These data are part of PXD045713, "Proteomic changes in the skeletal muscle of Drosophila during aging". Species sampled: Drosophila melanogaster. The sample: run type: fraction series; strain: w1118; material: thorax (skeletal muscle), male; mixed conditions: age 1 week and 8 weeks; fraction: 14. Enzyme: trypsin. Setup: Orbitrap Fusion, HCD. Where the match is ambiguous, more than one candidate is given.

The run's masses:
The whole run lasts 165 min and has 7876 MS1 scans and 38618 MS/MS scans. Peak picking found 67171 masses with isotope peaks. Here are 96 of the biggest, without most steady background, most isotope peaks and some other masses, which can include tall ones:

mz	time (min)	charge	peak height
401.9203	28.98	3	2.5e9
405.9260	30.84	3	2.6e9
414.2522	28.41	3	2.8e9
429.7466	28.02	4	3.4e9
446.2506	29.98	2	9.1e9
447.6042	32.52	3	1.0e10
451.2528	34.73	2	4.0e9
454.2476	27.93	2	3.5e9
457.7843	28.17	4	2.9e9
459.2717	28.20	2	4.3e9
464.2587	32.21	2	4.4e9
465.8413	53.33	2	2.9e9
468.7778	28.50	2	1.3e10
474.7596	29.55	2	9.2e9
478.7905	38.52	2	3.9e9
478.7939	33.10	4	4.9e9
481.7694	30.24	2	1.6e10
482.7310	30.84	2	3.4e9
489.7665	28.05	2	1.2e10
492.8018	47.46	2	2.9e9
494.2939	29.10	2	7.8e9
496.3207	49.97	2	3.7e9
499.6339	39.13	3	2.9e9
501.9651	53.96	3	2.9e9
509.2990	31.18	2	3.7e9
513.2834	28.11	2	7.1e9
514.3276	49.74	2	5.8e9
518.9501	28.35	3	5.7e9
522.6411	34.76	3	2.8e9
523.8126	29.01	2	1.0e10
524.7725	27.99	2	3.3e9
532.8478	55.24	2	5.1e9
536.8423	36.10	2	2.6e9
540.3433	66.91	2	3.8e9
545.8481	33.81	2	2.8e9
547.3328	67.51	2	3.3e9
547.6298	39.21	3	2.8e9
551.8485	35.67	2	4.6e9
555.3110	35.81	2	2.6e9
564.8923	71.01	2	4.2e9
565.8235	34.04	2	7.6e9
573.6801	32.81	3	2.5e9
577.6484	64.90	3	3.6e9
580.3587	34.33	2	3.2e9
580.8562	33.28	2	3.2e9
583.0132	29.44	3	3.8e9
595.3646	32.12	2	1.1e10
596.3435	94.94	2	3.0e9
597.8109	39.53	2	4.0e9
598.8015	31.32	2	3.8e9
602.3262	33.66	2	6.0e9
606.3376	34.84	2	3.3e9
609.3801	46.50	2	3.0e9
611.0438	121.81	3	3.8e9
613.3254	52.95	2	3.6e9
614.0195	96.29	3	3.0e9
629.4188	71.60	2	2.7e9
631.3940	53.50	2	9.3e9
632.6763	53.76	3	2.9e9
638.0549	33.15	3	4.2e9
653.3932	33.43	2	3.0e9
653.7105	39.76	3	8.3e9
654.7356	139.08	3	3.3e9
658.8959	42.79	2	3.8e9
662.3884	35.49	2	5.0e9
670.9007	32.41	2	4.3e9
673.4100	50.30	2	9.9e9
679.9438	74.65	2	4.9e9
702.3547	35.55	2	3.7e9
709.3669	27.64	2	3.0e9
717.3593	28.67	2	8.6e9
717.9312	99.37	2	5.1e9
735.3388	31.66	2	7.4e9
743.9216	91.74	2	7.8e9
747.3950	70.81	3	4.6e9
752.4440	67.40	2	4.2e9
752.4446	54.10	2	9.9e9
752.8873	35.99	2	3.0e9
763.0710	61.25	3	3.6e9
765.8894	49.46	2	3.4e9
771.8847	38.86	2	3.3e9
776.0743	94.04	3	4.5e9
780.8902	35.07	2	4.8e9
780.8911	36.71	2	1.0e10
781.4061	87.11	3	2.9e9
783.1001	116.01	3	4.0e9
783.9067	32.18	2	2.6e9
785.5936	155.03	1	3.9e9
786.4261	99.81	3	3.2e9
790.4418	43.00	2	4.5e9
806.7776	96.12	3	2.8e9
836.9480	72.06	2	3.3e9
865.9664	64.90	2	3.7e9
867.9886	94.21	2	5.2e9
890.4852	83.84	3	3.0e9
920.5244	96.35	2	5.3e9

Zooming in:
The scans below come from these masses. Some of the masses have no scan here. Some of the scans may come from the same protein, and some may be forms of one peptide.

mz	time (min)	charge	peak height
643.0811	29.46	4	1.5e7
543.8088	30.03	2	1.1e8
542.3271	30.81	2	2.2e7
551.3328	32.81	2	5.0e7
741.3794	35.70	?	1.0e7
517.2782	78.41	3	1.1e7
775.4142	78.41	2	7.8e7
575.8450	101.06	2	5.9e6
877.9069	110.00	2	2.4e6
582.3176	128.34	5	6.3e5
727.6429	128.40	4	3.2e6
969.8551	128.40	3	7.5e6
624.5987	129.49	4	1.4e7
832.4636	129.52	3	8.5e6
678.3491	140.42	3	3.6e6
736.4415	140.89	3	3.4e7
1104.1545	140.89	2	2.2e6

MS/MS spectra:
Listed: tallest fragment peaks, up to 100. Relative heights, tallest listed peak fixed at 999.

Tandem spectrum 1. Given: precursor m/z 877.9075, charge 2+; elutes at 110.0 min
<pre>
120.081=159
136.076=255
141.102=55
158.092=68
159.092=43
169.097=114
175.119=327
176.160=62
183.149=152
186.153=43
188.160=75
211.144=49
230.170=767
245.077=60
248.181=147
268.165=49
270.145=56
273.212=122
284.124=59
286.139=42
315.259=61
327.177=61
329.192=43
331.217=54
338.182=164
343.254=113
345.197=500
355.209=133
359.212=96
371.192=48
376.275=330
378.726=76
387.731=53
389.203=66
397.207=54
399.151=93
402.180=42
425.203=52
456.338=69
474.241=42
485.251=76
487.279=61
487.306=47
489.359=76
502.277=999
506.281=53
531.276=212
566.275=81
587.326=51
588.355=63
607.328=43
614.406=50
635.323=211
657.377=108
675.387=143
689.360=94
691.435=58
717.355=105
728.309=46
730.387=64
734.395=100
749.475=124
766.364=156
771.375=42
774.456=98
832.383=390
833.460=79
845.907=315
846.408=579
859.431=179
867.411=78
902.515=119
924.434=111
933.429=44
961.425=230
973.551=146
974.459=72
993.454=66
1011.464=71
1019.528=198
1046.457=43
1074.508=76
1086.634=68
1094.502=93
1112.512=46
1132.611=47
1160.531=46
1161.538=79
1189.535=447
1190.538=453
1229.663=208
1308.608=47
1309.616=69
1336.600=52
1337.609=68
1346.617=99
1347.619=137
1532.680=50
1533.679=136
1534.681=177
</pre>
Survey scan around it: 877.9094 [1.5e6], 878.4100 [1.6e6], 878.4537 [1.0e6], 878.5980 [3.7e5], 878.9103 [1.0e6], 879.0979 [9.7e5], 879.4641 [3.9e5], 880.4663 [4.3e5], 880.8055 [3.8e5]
Putative peptide: [TMT6plex]-DWWDELDFPM[Oxidation]R
Posterior probability: 99%
Source protein: Protein lethal(2)essential for life (l(2)efl, P82147)
What each peak is:
| m/z | ion |
|---|---|
| 120.081 | imm. F |
| 158.092 | y_1-NH3+ |
| 159.092 | imm. W |
| 175.119 | y_1+ |
| 230.170 | tag ion |
| 345.197 | b_1+ |
| 355.209 | y_3-CH4SO+ |
| 402.180 | y_3-NH3+ |
| 502.277 | y_4-CH4SO+ |
| 531.276 | b_2+ |
| 566.275 | y_4+ |
| 689.360 | a_3+ |
| 717.355 | b_3+ |
| 730.387 | y_6-CH4SO+ |
| 832.383 | b_4+ |
| 845.907 | parent-CH4SO++ |
| 846.408 | parent-CH4SO++ iso1 |
| 859.431 | y_7-CH4SO+ |
| 933.429 | a_5+ |
| 961.425 | b_5+ |
| 974.459 | y_8-CH4SO+ |
| 1074.508 | b_6+ |
| 1160.531 | y_9-CH4SO+ |
| 1161.538 | a_7+ |
| 1189.535 | b_7+ |
| 1190.538 | b_7+ iso1 |
| 1308.608 | a_8+ |
| 1309.616 | a_8+ iso1 |
| 1336.600 | b_8+ |
| 1337.609 | b_8+ iso1 |
| 1346.617 | y_10-CH4SO+ |
| 1347.619 | y_10-CH4SO+ iso1 |

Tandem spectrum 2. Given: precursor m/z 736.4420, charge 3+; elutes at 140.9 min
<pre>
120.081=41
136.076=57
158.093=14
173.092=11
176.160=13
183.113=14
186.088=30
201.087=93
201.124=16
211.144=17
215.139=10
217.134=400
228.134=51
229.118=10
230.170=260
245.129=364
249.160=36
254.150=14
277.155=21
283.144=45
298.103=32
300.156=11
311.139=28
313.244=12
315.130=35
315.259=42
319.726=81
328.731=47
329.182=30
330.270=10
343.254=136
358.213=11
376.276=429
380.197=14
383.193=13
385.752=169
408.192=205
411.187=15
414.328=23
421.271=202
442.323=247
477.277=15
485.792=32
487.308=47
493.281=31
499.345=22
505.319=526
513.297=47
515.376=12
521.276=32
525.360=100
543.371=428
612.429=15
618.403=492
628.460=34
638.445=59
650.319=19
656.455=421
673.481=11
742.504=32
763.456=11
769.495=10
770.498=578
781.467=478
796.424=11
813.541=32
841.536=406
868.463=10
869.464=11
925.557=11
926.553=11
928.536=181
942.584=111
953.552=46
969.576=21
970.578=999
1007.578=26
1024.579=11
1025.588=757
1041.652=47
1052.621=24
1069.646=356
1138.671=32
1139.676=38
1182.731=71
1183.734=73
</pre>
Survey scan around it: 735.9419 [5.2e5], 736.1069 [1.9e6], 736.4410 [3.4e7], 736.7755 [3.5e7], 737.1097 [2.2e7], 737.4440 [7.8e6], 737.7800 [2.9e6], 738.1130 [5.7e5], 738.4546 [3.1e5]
Putative peptide: [TMT6plex]-LVTLNAEVIPFYLEK[TMT6plex]
Posterior probability: 99%
Source protein: Glutathione S-transferase S1 (GstS1, P41043)
What each peak is:
| m/z | ion |
|---|---|
| 120.081 | imm. F |
| 136.076 | imm. Y |
| 158.093 | NA-CO internal |
| 173.092 | AE-CO internal |
| 183.113 | VT-H2O internal |
| 186.088 | NA internal |
| 201.087 | AE internal |
| 201.124 | VT internal |
| 211.144 | IP internal |
| 215.139 | TL internal |
| 217.134 | PF-CO internal |
| 228.134 | LN internal |
| 229.118 | EV internal |
| 230.170 | tag ion |
| 245.129 | PF internal |
| 249.160 | YL-CO internal |
| 277.155 | YL internal |
| 283.144 | FY-CO internal |
| 300.156 | AEV internal |
| 311.139 | FY internal |
| 315.130 | NAE internal |
| 315.259 | a_1+ |
| 329.182 | TLN internal |
| 343.254 | b_1+ |
| 358.213 | IPF internal |
| 376.276 | y_1+ |
| 408.192 | PFY internal |
| 414.328 | a_2+ |
| 442.323 | b_2+ |
| 487.308 | y_2-H2O+ |
| 505.319 | y_2+ |
| 513.297 | y_6++ |
| 515.376 | a_3+ |
| 521.276 | IPFY internal |
| 525.360 | b_3-H2O+ |
| 543.371 | b_3+ |
| 618.403 | y_3+ |
| 628.460 | a_4+ |
| 638.445 | b_4-H2O+ |
| 650.319 | PFYLE internal |
| 656.455 | b_4+ |
| 742.504 | a_5+ |
| 763.456 | y_4-H2O+ |
| 770.498 | b_5+ |
| 781.467 | y_4+ |
| 813.541 | a_6+ |
| 841.536 | b_6+ |
| 928.536 | y_5+ |
| 942.584 | a_7+ |
| 953.552 | b_7-NH3+ |
| 970.578 | b_7+ |
| 1007.578 | y_6-H2O+ |
| 1025.588 | y_6+ |
| 1041.652 | a_8+ |
| 1052.621 | b_8-NH3+ |
| 1069.646 | b_8+ |
| 1138.671 | y_7+ |
| 1139.676 | y_7+ iso1 |
| 1182.731 | b_9+ |
| 1183.734 | b_9+ iso1 |

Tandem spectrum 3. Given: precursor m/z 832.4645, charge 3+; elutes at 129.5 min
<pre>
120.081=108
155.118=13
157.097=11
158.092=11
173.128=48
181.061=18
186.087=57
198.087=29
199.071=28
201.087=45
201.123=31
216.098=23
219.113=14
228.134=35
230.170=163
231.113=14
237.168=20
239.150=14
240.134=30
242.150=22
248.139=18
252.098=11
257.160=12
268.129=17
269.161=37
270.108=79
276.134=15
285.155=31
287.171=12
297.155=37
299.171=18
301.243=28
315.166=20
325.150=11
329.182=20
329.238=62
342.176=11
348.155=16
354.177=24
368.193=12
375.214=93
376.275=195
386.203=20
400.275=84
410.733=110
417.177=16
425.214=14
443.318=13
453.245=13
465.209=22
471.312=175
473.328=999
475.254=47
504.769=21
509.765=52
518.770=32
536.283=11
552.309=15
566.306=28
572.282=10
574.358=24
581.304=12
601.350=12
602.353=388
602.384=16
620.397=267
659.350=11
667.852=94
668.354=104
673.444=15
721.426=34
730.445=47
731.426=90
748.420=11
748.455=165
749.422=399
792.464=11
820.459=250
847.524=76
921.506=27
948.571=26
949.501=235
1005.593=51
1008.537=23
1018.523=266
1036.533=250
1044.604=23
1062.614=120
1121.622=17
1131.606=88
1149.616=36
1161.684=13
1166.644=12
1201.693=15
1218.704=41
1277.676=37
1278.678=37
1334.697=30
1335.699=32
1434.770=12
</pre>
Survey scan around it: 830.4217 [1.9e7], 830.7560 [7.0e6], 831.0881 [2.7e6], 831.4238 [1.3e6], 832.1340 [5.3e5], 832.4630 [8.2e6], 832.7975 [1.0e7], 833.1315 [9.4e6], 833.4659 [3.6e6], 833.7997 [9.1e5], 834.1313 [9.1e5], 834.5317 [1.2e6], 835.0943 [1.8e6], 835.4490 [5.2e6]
Putative peptide: [TMT6plex]-VAAMFAESIQGVGGTVQFPK[TMT6plex]
Posterior probability: 99%
Source protein: Alanine--glyoxylate aminotransferase 2, mitochondrial (Dmel\CG11241, A8E6R2)
What each peak is:
| m/z | ion |
|---|---|
| 120.081 | imm. F |
| 157.097 | GV internal |
| 158.092 | QG-CO internal |
| 173.128 | SI-CO internal |
| 186.087 | QG internal |
| 198.087 | GGT-H2O internal |
| 201.087 | AE internal |
| 201.123 | SI internal |
| 216.098 | GGT internal |
| 219.113 | FA internal |
| 228.134 | VQ internal |
| 230.170 | tag ion |
| 237.168 | y_2++ |
| 242.150 | IQ internal |
| 248.139 | QF-CO internal |
| 276.134 | QF internal |
| 285.155 | QGV internal |
| 299.171 | IQG internal |
| 301.243 | a_1+ |
| 315.166 | VGGT internal |
| 329.182 | SIQ internal |
| 329.238 | b_1+ |
| 342.176 | QGVG internal |
| 348.155 | FAE internal |
| 376.275 | y_1+ |
| 386.203 | SIQG internal |
| 400.275 | b_2+ |
| 443.318 | a_3+ |
| 471.312 | b_3+ |
| 473.328 | y_2+ |
| 574.358 | a_4+ |
| 602.353 | b_4+ |
| 602.384 | y_3-H2O+ |
| 620.397 | y_3+ |
| 721.426 | y_12-H2O++ |
| 730.445 | y_4-H2O+ |
| 731.426 | y_4-NH3+ |
| 748.455 | y_4+ |
| 749.422 | b_5+ |
| 792.464 | a_6+ |
| 820.459 | b_6+ |
| 847.524 | y_5+ |
| 921.506 | a_7+ |
| 948.571 | y_6+ |
| 949.501 | b_7+ |
| 1005.593 | y_7+ |
| 1008.537 | a_8+ |
| 1018.523 | b_8-H2O+ |
| 1036.533 | b_8+ |
| 1044.604 | y_8-H2O+ |
| 1062.614 | y_8+ |
| 1121.622 | a_9+ |
| 1131.606 | b_9-H2O+ |
| 1149.616 | b_9+ |
| 1161.684 | y_9+ |
| 1218.704 | y_10+ |
| 1277.676 | b_10+ |
| 1278.678 | b_10+ iso1 |
| 1334.697 | b_11+ |
| 1335.699 | b_11+ iso1 |

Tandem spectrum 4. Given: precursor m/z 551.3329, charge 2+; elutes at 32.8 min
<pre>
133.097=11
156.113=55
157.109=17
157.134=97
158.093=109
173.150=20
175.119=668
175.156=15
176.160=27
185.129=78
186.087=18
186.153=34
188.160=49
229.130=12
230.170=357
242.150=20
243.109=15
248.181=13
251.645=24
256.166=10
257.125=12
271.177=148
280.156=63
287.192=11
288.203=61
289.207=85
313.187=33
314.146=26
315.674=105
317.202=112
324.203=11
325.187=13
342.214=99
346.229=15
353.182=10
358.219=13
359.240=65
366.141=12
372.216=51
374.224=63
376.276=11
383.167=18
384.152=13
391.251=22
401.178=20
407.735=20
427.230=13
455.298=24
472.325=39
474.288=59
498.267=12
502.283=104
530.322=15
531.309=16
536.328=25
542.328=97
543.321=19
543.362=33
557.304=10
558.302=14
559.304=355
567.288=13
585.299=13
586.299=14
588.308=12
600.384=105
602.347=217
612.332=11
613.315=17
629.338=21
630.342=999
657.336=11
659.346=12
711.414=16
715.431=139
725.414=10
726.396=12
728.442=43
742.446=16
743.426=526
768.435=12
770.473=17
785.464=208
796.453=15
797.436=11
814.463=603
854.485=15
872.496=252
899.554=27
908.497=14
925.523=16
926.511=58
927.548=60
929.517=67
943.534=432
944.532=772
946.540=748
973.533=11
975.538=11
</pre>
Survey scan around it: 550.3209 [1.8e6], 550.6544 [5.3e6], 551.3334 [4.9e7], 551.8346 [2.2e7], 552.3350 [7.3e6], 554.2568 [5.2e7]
Putative peptide: [TMT6plex]-SGQGAIAIR
Posterior probability: 99%
Source protein: Kinesin heavy chain (Khc, P17210)
What each peak is:
| m/z | ion |
|---|---|
| 157.109 | y_1-H2O+ |
| 157.134 | AI-CO internal |
| 158.093 | y_1-NH3+ |
| 175.119 | y_1+ |
| 185.129 | AI internal |
| 186.087 | GQ internal |
| 230.170 | tag ion |
| 242.150 | GAI internal |
| 243.109 | GQG internal |
| 256.166 | AIA internal |
| 257.125 | QGA internal |
| 271.177 | y_2-NH3+ |
| 288.203 | y_2+ |
| 289.207 | a_1+ |
| 313.187 | GAIA internal |
| 314.146 | GQGA internal |
| 317.202 | b_1+ |
| 342.214 | y_3-NH3+ |
| 346.229 | a_2+ |
| 359.240 | y_3+ |
| 374.224 | b_2+ |
| 455.298 | y_4-NH3+ |
| 472.325 | y_4+ |
| 474.288 | a_3+ |
| 502.283 | b_3+ |
| 531.309 | a_4+ |
| 542.328 | parent-H2O++ |
| 543.362 | y_5+ |
| 559.304 | b_4+ |
| 600.384 | y_6+ |
| 602.347 | a_5+ |
| 612.332 | b_5-H2O+ |
| 613.315 | b_5-NH3+ |
| 630.342 | b_5+ |
| 711.414 | y_7-NH3+ |
| 715.431 | a_6+ |
| 725.414 | b_6-H2O+ |
| 726.396 | b_6-NH3+ |
| 728.442 | y_7+ |
| 743.426 | b_6+ |
| 768.435 | y_8-NH3+ |
| 785.464 | y_8+ |
| 796.453 | b_7-H2O+ |
| 797.436 | b_7-NH3+ |
| 814.463 | b_7+ |
| 899.554 | a_8+ |
| 927.548 | b_8+ |

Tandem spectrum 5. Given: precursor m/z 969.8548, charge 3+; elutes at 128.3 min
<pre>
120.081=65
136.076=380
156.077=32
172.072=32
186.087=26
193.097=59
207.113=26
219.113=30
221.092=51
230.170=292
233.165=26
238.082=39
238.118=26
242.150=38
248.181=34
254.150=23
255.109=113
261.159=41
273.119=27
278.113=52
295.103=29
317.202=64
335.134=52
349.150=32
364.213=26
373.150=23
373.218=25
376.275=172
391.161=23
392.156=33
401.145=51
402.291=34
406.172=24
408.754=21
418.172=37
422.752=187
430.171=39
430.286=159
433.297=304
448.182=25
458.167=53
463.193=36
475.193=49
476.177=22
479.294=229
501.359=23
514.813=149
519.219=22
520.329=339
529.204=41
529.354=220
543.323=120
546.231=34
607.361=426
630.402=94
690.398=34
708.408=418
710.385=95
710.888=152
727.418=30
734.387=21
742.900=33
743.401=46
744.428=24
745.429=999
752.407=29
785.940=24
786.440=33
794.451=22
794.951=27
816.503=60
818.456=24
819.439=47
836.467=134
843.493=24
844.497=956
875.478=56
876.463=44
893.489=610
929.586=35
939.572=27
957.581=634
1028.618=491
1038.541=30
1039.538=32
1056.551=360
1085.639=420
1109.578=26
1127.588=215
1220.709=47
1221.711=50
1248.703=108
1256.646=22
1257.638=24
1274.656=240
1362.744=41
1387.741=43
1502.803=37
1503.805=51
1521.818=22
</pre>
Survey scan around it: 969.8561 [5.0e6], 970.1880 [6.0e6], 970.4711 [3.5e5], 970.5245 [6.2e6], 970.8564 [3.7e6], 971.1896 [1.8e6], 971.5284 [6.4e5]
Putative peptide: [TMT6plex]-SIVTDVLAGYNGTIFAYGQTSSGK[TMT6plex]
Posterior probability: 99%
Source protein: Kinesin heavy chain (Khc, P17210)
What each peak is:
| m/z | ion |
|---|---|
| 120.081 | imm. F |
| 136.076 | imm. Y |
| 172.072 | NG internal |
| 186.087 | GQ internal |
| 193.097 | GY-CO internal |
| 219.113 | FA internal |
| 221.092 | GY internal |
| 230.170 | tag ion |
| 233.165 | IF-CO internal |
| 242.150 | LAG internal |
| 255.109 | NGT-H2O internal |
| 261.159 | IF internal |
| 273.119 | NGT internal |
| 278.113 | YN internal |
| 317.202 | b_1+ |
| 335.134 | GYN internal |
| 349.150 | YGQ internal |
| 376.275 | y_1+ |
| 392.156 | GYNG internal |
| 402.291 | a_2+ |
| 406.172 | AGYN internal |
| 430.286 | b_2+ |
| 433.297 | y_2+ |
| 501.359 | a_3+ |
| 520.329 | y_3+ |
| 529.354 | b_3+ |
| 607.361 | y_4+ |
| 630.402 | b_4+ |
| 690.398 | y_5-H2O+ |
| 708.408 | y_5+ |
| 727.418 | b_5-H2O+ |
| 745.429 | b_5+ |
| 816.503 | a_6+ |
| 818.456 | y_6-H2O+ |
| 819.439 | y_6-NH3+ |
| 836.467 | y_6+ |
| 844.497 | b_6+ |
| 875.478 | y_7-H2O+ |
| 876.463 | y_7-NH3+ |
| 893.489 | y_7+ |
| 929.586 | a_7+ |
| 939.572 | b_7-H2O+ |
| 957.581 | b_7+ |
| 1028.618 | b_8+ |
| 1038.541 | y_8-H2O+ |
| 1039.538 | y_8-H2O+ iso1 |
| 1056.551 | y_8+ |
| 1085.639 | b_9+ |
| 1109.578 | y_9-H2O+ |
| 1127.588 | y_9+ |
| 1220.709 | a_10+ |
| 1221.711 | a_10+ iso1 |
| 1248.703 | b_10+ |
| 1256.646 | y_10-H2O+ |
| 1257.638 | y_10-NH3+ |
| 1274.656 | y_10+ |
| 1362.744 | b_11+ |
| 1387.741 | y_11+ |
| 1502.803 | b_13-H2O+ |
| 1503.805 | b_13-H2O+ iso1 |

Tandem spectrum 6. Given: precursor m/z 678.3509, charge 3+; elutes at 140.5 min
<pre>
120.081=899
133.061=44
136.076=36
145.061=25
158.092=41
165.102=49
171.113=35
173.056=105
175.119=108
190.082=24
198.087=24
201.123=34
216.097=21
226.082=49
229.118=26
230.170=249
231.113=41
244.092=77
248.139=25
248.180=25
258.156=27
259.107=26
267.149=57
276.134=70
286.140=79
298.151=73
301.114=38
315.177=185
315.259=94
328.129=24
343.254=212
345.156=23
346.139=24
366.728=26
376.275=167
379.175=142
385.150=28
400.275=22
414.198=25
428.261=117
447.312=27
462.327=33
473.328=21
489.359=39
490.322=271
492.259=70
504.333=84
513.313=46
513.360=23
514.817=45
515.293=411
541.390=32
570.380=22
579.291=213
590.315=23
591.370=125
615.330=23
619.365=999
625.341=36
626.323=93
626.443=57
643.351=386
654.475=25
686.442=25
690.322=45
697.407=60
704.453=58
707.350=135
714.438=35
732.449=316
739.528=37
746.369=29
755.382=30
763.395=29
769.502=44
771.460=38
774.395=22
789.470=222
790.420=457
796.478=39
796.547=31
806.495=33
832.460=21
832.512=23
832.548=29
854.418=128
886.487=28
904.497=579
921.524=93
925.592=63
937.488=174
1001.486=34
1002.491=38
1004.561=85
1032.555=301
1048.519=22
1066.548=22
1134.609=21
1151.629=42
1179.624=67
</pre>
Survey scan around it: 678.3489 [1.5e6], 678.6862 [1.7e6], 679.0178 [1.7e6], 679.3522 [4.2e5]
Putative peptide: [TMT6plex]-LFELGDQFFQSLGM[Oxidation]R
Posterior probability: 99%
Source protein: Angiotensin-converting enzyme-related protein (Acer, Q9VLJ6)
What each peak is:
| m/z | ion |
|---|---|
| 120.081 | imm. F |
| 145.061 | GD-CO internal |
| 158.092 | y_1-NH3+ |
| 171.113 | LG internal |
| 173.056 | GD internal |
| 175.119 | y_1+ |
| 198.087 | QS-H2O internal |
| 201.123 | SL internal |
| 216.097 | QS internal |
| 230.170 | tag ion |
| 244.092 | DQ internal |
| 248.139 | QF-CO internal |
| 258.156 | y_2-CH4SO+ |
| 276.134 | QF internal |
| 286.140 | LGD internal |
| 301.114 | GDQ internal |
| 315.177 | y_3-CH4SO+ |
| 315.259 | a_1+ |
| 343.254 | b_1+ |
| 379.175 | y_3+ |
| 414.198 | LGDQ internal |
| 428.261 | y_4-CH4SO+ |
| 462.327 | a_2+ |
| 490.322 | b_2+ |
| 492.259 | y_4+ |
| 515.293 | y_5-CH4SO+ |
| 579.291 | y_5+ |
| 591.370 | a_3+ |
| 619.365 | b_3+ |
| 643.351 | y_6-CH4SO+ |
| 690.322 | y_6-NH3+ |
| 704.453 | a_4+ |
| 707.350 | y_6+ |
| 714.438 | b_4-H2O+ |
| 732.449 | b_4+ |
| 771.460 | b_5-H2O+ |
| 789.470 | b_5+ |
| 790.420 | y_7-CH4SO+ |
| 854.418 | y_7+ |
| 886.487 | b_6-H2O+ |
| 904.497 | b_6+ |
| 937.488 | y_8-CH4SO+ |
| 1001.486 | y_8+ |
| 1002.491 | y_8+ iso1 |
| 1004.561 | a_7+ |
| 1032.555 | b_7+ |
| 1151.629 | a_8+ |
| 1179.624 | b_8+ |

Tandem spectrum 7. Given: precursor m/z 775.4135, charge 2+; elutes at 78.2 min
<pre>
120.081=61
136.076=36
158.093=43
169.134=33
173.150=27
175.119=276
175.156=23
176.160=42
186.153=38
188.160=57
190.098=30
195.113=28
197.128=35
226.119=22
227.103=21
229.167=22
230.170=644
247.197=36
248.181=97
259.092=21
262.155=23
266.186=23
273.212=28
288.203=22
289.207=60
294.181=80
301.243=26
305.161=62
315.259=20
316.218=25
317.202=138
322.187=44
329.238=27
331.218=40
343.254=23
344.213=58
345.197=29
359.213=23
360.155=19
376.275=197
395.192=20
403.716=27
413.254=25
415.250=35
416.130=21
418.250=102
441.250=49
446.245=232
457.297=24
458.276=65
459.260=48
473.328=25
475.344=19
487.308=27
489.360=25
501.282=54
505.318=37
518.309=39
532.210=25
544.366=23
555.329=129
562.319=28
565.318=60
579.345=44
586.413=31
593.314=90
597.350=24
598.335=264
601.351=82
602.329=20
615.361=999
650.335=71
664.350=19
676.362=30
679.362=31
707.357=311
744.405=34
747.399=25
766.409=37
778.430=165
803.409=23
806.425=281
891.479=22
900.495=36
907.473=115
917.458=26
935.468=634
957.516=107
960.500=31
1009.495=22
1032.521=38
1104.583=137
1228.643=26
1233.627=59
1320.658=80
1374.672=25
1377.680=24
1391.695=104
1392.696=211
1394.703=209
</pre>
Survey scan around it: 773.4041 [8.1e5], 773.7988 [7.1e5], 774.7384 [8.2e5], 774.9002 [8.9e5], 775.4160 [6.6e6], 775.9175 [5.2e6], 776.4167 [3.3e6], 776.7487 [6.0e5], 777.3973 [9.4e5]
Putative peptide: [TMT6plex]-SEFGGVEPPVFR
Posterior probability: 99%
Source protein: Angiotensin-converting enzyme-related protein (Acer, Q9VLJ6)
What each peak is:
| m/z | ion |
|---|---|
| 120.081 | imm. F |
| 158.093 | y_1-NH3+ |
| 169.134 | PV-CO internal |
| 175.119 | y_1+ |
| 195.113 | PP internal |
| 197.128 | PV internal |
| 227.103 | EP internal |
| 230.170 | tag ion |
| 289.207 | a_1+ |
| 294.181 | PPV internal |
| 305.161 | y_2-NH3+ |
| 317.202 | b_1+ |
| 322.187 | y_2+ |
| 418.250 | a_2+ |
| 441.250 | PPVF internal |
| 446.245 | b_2+ |
| 501.282 | y_4-NH3+ |
| 518.309 | y_4+ |
| 565.318 | a_3+ |
| 593.314 | b_3+ |
| 598.335 | y_5-NH3+ |
| 615.361 | y_5+ |
| 650.335 | b_4+ |
| 679.362 | a_5+ |
| 707.357 | b_5+ |
| 744.405 | y_6+ |
| 766.409 | parent-H2O++ |
| 778.430 | a_6+ |
| 806.425 | b_6+ |
| 900.495 | y_8+ |
| 907.473 | a_7+ |
| 917.458 | b_7-H2O+ |
| 935.468 | b_7+ |
| 957.516 | y_9+ |
| 1032.521 | b_8+ |
| 1104.583 | y_10+ |
| 1228.643 | b_10+ |
| 1233.627 | y_11+ |

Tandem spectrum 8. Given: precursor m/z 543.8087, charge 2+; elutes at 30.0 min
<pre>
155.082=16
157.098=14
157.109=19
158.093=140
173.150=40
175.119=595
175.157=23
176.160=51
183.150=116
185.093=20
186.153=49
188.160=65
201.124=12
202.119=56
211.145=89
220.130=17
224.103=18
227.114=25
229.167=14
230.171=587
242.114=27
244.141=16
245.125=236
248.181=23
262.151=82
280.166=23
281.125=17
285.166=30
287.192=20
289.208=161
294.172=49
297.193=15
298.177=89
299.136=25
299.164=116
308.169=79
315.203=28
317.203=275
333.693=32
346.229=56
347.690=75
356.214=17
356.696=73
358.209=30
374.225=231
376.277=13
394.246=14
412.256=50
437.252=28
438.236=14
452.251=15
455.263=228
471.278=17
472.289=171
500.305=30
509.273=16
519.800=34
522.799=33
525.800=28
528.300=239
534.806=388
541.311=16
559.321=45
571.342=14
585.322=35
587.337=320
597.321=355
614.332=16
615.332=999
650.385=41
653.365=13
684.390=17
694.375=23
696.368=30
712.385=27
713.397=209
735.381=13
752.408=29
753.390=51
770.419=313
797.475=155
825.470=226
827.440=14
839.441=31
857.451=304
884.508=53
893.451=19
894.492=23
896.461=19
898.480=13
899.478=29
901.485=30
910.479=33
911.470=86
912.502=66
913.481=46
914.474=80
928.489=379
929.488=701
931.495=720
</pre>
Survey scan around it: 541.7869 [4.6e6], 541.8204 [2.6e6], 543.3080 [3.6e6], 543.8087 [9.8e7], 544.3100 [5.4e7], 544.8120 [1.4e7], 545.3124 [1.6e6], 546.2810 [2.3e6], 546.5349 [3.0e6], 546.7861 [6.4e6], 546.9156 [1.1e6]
Putative peptide: [TMT6plex]-SGPGSPLSR
Posterior probability: 99%
Source protein: Transmembrane GTPase Marf (Marf, Q7YU24)
What each peak is:
| m/z | ion |
|---|---|
| 155.082 | GP internal |
| 157.098 | SP-CO internal |
| 157.109 | y_1-H2O+ |
| 158.093 | y_1-NH3+ |
| 175.119 | y_1+ |
| 183.150 | PL-CO internal |
| 185.093 | SP internal |
| 201.124 | LS internal |
| 211.145 | PL internal |
| 224.103 | PGS-H2O internal |
| 230.171 | tag ion |
| 242.114 | PGS internal |
| 244.141 | y_2-H2O+ |
| 245.125 | y_2-NH3+ |
| 262.151 | y_2+ |
| 280.166 | y_5++ |
| 289.208 | a_1+ |
| 298.177 | SPL internal |
| 299.136 | GPGS internal |
| 317.203 | b_1+ |
| 346.229 | a_2+ |
| 356.214 | b_2-H2O+ |
| 358.209 | y_3-NH3+ |
| 374.225 | b_2+ |
| 452.251 | PGSPL internal |
| 455.263 | y_4-NH3+ |
| 471.278 | b_3+ |
| 472.289 | y_4+ |
| 500.305 | a_4+ |
| 528.300 | b_4+ |
| 534.806 | parent-H2O++ |
| 541.311 | y_5-H2O+ |
| 559.321 | y_5+ |
| 587.337 | a_5+ |
| 597.321 | b_5-H2O+ |
| 615.332 | b_5+ |
| 684.390 | a_6+ |
| 694.375 | b_6-H2O+ |
| 696.368 | y_7-NH3+ |
| 712.385 | b_6+ |
| 713.397 | y_7+ |
| 752.408 | y_8-H2O+ |
| 753.390 | y_8-NH3+ |
| 770.419 | y_8+ |
| 797.475 | a_7+ |
| 825.470 | b_7+ |
| 884.508 | a_8+ |
| 894.492 | b_8-H2O+ |
| 912.502 | b_8+ |

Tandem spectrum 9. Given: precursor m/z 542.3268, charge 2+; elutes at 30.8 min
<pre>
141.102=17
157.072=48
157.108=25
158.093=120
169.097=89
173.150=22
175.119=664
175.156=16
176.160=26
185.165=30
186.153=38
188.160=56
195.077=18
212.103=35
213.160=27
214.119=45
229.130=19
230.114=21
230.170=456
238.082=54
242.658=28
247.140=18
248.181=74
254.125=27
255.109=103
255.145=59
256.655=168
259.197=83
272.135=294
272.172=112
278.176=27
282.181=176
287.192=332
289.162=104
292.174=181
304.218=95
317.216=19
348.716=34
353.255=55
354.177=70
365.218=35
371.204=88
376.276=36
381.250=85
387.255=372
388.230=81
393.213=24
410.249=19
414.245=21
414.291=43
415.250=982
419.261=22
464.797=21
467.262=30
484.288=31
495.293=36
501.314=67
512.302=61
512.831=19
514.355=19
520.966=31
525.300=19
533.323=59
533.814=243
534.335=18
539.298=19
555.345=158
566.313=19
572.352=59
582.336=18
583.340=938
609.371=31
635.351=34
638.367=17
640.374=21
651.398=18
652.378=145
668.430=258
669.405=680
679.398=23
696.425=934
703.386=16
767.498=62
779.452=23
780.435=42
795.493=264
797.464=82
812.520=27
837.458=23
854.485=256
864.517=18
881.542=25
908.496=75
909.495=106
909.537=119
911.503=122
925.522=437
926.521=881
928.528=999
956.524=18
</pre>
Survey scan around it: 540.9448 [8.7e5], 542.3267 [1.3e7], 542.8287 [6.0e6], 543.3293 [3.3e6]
Putative peptide: [TMT6plex]-GQPALVNR
Posterior probability: 99%
Source protein: Transmembrane GTPase Marf (Marf, Q7YU24)
What each peak is:
| m/z | ion |
|---|---|
| 141.102 | PA-CO internal |
| 157.108 | y_1-H2O+ |
| 158.093 | y_1-NH3+ |
| 169.097 | PA internal |
| 175.119 | y_1+ |
| 185.165 | LV-CO internal |
| 213.160 | LV internal |
| 214.119 | VN internal |
| 230.170 | tag ion |
| 259.197 | a_1+ |
| 272.135 | y_2-NH3+ |
| 282.181 | PAL internal |
| 287.192 | b_1+ |
| 289.162 | y_2+ |
| 371.204 | y_3-NH3+ |
| 381.250 | PALV internal |
| 387.255 | a_2+ |
| 388.230 | y_3+ |
| 415.250 | b_2+ |
| 484.288 | y_4-NH3+ |
| 495.293 | PALVN internal |
| 501.314 | y_4+ |
| 512.302 | b_3+ |
| 533.323 | parent-H2O++ |
| 533.814 | parent-NH3++ |
| 555.345 | a_4+ |
| 566.313 | b_4-NH3+ |
| 572.352 | y_5+ |
| 583.340 | b_4+ |
| 652.378 | y_6-NH3+ |
| 668.430 | a_5+ |
| 669.405 | y_6+ |
| 679.398 | b_5-NH3+ |
| 696.425 | b_5+ |
| 767.498 | a_6+ |
| 780.435 | y_7-NH3+ |
| 795.493 | b_6+ |
| 797.464 | y_7+ |
| 881.542 | a_7+ |
| 909.537 | b_7+ |

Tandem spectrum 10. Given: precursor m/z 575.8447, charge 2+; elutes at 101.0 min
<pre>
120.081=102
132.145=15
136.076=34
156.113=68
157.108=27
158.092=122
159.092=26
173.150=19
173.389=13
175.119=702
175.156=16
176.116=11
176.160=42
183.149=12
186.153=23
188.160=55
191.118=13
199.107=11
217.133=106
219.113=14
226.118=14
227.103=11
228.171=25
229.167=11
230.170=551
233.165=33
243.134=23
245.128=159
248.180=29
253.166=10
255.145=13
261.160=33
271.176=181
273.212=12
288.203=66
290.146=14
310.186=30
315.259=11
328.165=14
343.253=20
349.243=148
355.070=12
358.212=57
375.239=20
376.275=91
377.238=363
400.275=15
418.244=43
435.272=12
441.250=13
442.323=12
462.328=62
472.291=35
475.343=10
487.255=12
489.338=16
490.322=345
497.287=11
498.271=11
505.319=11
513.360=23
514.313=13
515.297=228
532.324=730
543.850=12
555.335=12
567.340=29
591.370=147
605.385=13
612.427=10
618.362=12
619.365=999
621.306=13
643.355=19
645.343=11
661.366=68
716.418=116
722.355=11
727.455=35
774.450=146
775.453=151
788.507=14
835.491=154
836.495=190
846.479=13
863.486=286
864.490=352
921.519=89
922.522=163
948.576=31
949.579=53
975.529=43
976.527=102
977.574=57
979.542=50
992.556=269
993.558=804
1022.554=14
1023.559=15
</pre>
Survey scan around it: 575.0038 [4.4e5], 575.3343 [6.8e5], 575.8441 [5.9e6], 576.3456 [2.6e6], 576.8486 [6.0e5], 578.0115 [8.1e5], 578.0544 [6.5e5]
Putative peptide: [TMT6plex]-FLEPFLR
Posterior probability: 99%
Source protein: Protein argonaute-2 (AGO2, Q9VUQ5)
What each peak is:
| m/z | ion |
|---|---|
| 120.081 | imm. F |
| 157.108 | y_1-H2O+ |
| 158.092 | y_1-NH3+ |
| 175.119 | y_1+ |
| 199.107 | EP-CO internal |
| 217.133 | PF-CO internal |
| 227.103 | EP internal |
| 230.170 | tag ion |
| 233.165 | FL-CO internal |
| 243.134 | LE internal |
| 245.128 | PF internal |
| 261.160 | FL internal |
| 271.176 | y_2-NH3+ |
| 288.203 | y_2+ |
| 349.243 | a_1+ |
| 358.212 | PFL internal |
| 377.238 | b_1+ |
| 418.244 | y_3-NH3+ |
| 435.272 | y_3+ |
| 462.328 | a_2+ |
| 487.255 | LEPF internal |
| 490.322 | b_2+ |
| 514.313 | y_4-H2O+ |
| 515.297 | y_4-NH3+ |
| 532.324 | y_4+ |
| 591.370 | a_3+ |
| 619.365 | b_3+ |
| 643.355 | y_5-H2O+ |
| 661.366 | y_5+ |
| 716.418 | b_4+ |
| 774.450 | y_6+ |
| 835.491 | a_5+ |
| 863.486 | b_5+ |

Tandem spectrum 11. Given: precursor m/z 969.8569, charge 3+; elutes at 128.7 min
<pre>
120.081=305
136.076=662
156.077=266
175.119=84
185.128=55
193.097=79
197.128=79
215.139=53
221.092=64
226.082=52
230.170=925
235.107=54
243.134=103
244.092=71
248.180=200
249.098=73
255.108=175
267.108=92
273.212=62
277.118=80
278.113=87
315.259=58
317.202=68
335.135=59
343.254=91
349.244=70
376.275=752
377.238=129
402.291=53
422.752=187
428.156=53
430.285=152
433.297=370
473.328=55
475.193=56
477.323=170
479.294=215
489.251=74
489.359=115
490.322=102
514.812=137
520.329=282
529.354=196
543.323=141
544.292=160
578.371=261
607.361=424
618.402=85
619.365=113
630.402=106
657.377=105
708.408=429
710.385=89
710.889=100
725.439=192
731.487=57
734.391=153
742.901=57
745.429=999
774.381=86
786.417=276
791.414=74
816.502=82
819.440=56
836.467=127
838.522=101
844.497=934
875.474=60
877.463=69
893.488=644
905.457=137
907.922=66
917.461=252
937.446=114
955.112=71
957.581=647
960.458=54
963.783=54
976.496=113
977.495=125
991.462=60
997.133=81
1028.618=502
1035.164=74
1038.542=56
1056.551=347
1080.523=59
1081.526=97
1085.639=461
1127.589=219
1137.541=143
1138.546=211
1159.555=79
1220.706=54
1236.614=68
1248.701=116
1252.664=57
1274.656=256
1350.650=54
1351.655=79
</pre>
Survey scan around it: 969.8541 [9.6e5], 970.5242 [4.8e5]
Same precursor as scan 5 and at about the same time. Shared peaks include that scan's y_3+, y_4+, y_5+, y_6+, y_7+, y_8+, y_9+ and y_10+.
Putative peptide: [TMT6plex]-SIVTDVLAGYNGTIFAYGQTSSGK[TMT6plex]
Posterior probability: 99%
Source protein: Kinesin heavy chain (Khc, P17210)
What each peak is:
| m/z | ion |
|---|---|
| 120.081 | imm. F |
| 136.076 | imm. Y |
| 185.128 | LA internal |
| 193.097 | GY-CO internal |
| 197.128 | TI-H2O internal |
| 215.139 | TI internal |
| 221.092 | GY internal |
| 230.170 | tag ion |
| 235.107 | AY internal |
| 278.113 | YN internal |
| 317.202 | b_1+ |
| 335.135 | GYN internal |
| 376.275 | y_1+ |
| 402.291 | a_2+ |
| 430.285 | b_2+ |
| 433.297 | y_2+ |
| 520.329 | y_3+ |
| 529.354 | b_3+ |
| 607.361 | y_4+ |
| 630.402 | b_4+ |
| 708.408 | y_5+ |
| 745.429 | b_5+ |
| 816.502 | a_6+ |
| 819.440 | y_6-NH3+ |
| 836.467 | y_6+ |
| 844.497 | b_6+ |
| 875.474 | y_7-H2O+ |
| 893.488 | y_7+ |
| 957.581 | b_7+ |
| 1028.618 | b_8+ |
| 1038.542 | y_8-H2O+ |
| 1056.551 | y_8+ |
| 1085.639 | b_9+ |
| 1127.589 | y_9+ |
| 1220.706 | a_10+ |
| 1248.701 | b_10+ |
| 1274.656 | y_10+ |

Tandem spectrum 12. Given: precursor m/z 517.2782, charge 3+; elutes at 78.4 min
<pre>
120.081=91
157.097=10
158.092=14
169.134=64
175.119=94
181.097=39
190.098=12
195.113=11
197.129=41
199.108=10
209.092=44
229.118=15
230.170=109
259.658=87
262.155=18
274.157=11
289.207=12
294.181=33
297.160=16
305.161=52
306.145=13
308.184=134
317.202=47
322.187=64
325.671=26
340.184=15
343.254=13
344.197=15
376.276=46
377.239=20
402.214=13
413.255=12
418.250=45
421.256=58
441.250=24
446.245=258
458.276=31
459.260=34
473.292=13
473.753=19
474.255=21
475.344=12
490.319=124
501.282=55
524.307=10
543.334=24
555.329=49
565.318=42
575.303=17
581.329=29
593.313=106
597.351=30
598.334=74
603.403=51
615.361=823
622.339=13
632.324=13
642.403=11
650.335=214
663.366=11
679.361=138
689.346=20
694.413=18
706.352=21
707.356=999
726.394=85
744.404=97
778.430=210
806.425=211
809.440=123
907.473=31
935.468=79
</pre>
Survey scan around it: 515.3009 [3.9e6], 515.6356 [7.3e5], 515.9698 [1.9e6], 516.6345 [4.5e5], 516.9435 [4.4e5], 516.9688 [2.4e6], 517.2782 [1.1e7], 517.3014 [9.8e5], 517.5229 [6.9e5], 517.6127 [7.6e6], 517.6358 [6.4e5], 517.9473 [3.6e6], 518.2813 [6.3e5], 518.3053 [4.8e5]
Same neutral mass as scan 7, at another charge and at about the same time. The peaks in common include scan 7's b_4+, b_5+, b_6+, b_7+, y_1+, y_2+, y_5+ and y_6+.
Putative peptide: [TMT6plex]-SEFGGVEPPVFR
Posterior probability: 99%
Source protein: Angiotensin-converting enzyme-related protein (Acer, Q9VLJ6)
What each peak is:
| m/z | ion |
|---|---|
| 120.081 | imm. F |
| 157.097 | GV internal |
| 158.092 | y_1-NH3+ |
| 169.134 | PV-CO internal |
| 175.119 | y_1+ |
| 195.113 | PP internal |
| 197.129 | PV internal |
| 229.118 | VE internal |
| 230.170 | tag ion |
| 259.658 | y_4++ |
| 289.207 | a_1+ |
| 294.181 | PPV internal |
| 305.161 | y_2-NH3+ |
| 308.184 | y_5++ |
| 317.202 | b_1+ |
| 322.187 | y_2+ |
| 344.197 | PVF internal |
| 418.250 | a_2+ |
| 421.256 | y_3+ |
| 441.250 | PPVF internal |
| 446.245 | b_2+ |
| 501.282 | y_4-NH3+ |
| 565.318 | a_3+ |
| 575.303 | b_3-H2O+ |
| 593.313 | b_3+ |
| 598.334 | y_5-NH3+ |
| 615.361 | y_5+ |
| 622.339 | a_4+ |
| 632.324 | b_4-H2O+ |
| 650.335 | b_4+ |
| 679.361 | a_5+ |
| 689.346 | b_5-H2O+ |
| 707.356 | b_5+ |
| 726.394 | y_6-H2O+ |
| 744.404 | y_6+ |
| 778.430 | a_6+ |
| 806.425 | b_6+ |
| 907.473 | a_7+ |
| 935.468 | b_7+ |

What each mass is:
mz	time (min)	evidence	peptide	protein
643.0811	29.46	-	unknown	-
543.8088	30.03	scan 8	[TMT6plex]-SGPGSPLSR	Marf
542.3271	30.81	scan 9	[TMT6plex]-GQPALVNR	Marf
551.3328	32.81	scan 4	[TMT6plex]-SGQGAIAIR	Khc
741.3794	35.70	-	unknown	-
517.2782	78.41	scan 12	[TMT6plex]-SEFGGVEPPVFR	Acer
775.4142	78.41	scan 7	[TMT6plex]-SEFGGVEPPVFR	Acer
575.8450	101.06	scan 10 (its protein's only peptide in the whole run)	[TMT6plex]-FLEPFLR	AGO2 (rests on one peptide)
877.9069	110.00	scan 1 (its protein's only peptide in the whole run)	[TMT6plex]-DWWDELDFPM[Oxidation]R	l(2)efl (rests on one peptide)
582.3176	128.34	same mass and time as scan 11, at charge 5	[TMT6plex]-SIVTDVLAGYNGTIFAYGQTSSGK[TMT6plex]	Khc
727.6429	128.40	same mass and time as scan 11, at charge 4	[TMT6plex]-SIVTDVLAGYNGTIFAYGQTSSGK[TMT6plex]	Khc
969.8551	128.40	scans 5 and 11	[TMT6plex]-SIVTDVLAGYNGTIFAYGQTSSGK[TMT6plex]	Khc
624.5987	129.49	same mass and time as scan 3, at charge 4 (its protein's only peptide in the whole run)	[TMT6plex]-VAAMFAESIQGVGGTVQFPK[TMT6plex]	Alanine--glyoxylate aminotransferase 2, mitochondrial (A8E6R2) (rests on one peptide)
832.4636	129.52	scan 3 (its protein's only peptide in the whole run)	[TMT6plex]-VAAMFAESIQGVGGTVQFPK[TMT6plex]	Alanine--glyoxylate aminotransferase 2, mitochondrial (A8E6R2) (rests on one peptide)
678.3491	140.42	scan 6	[TMT6plex]-LFELGDQFFQSLGM[Oxidation]R	Acer
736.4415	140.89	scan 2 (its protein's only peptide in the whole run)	[TMT6plex]-LVTLNAEVIPFYLEK[TMT6plex]	GstS1 (rests on one peptide)
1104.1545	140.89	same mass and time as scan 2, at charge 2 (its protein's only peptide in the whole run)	[TMT6plex]-LVTLNAEVIPFYLEK[TMT6plex]	GstS1 (rests on one peptide)

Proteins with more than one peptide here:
- Scans 4, 5 and 11: 2 peptides of Kinesin heavy chain (Khc, P17210). These scans cover residues 75-98 and 948-956 of its 975 residues.
- Scans 6, 7 and 12: 2 peptides of Angiotensin-converting enzyme-related protein (Acer, Q9VLJ6). These scans cover residues 308-322 and 482-493 of its 630 residues.
- Scans 8 and 9: 2 peptides of Transmembrane GTPase Marf (Marf, Q7YU24). These scans cover residues 34-42 and 609-616 of its 810 residues.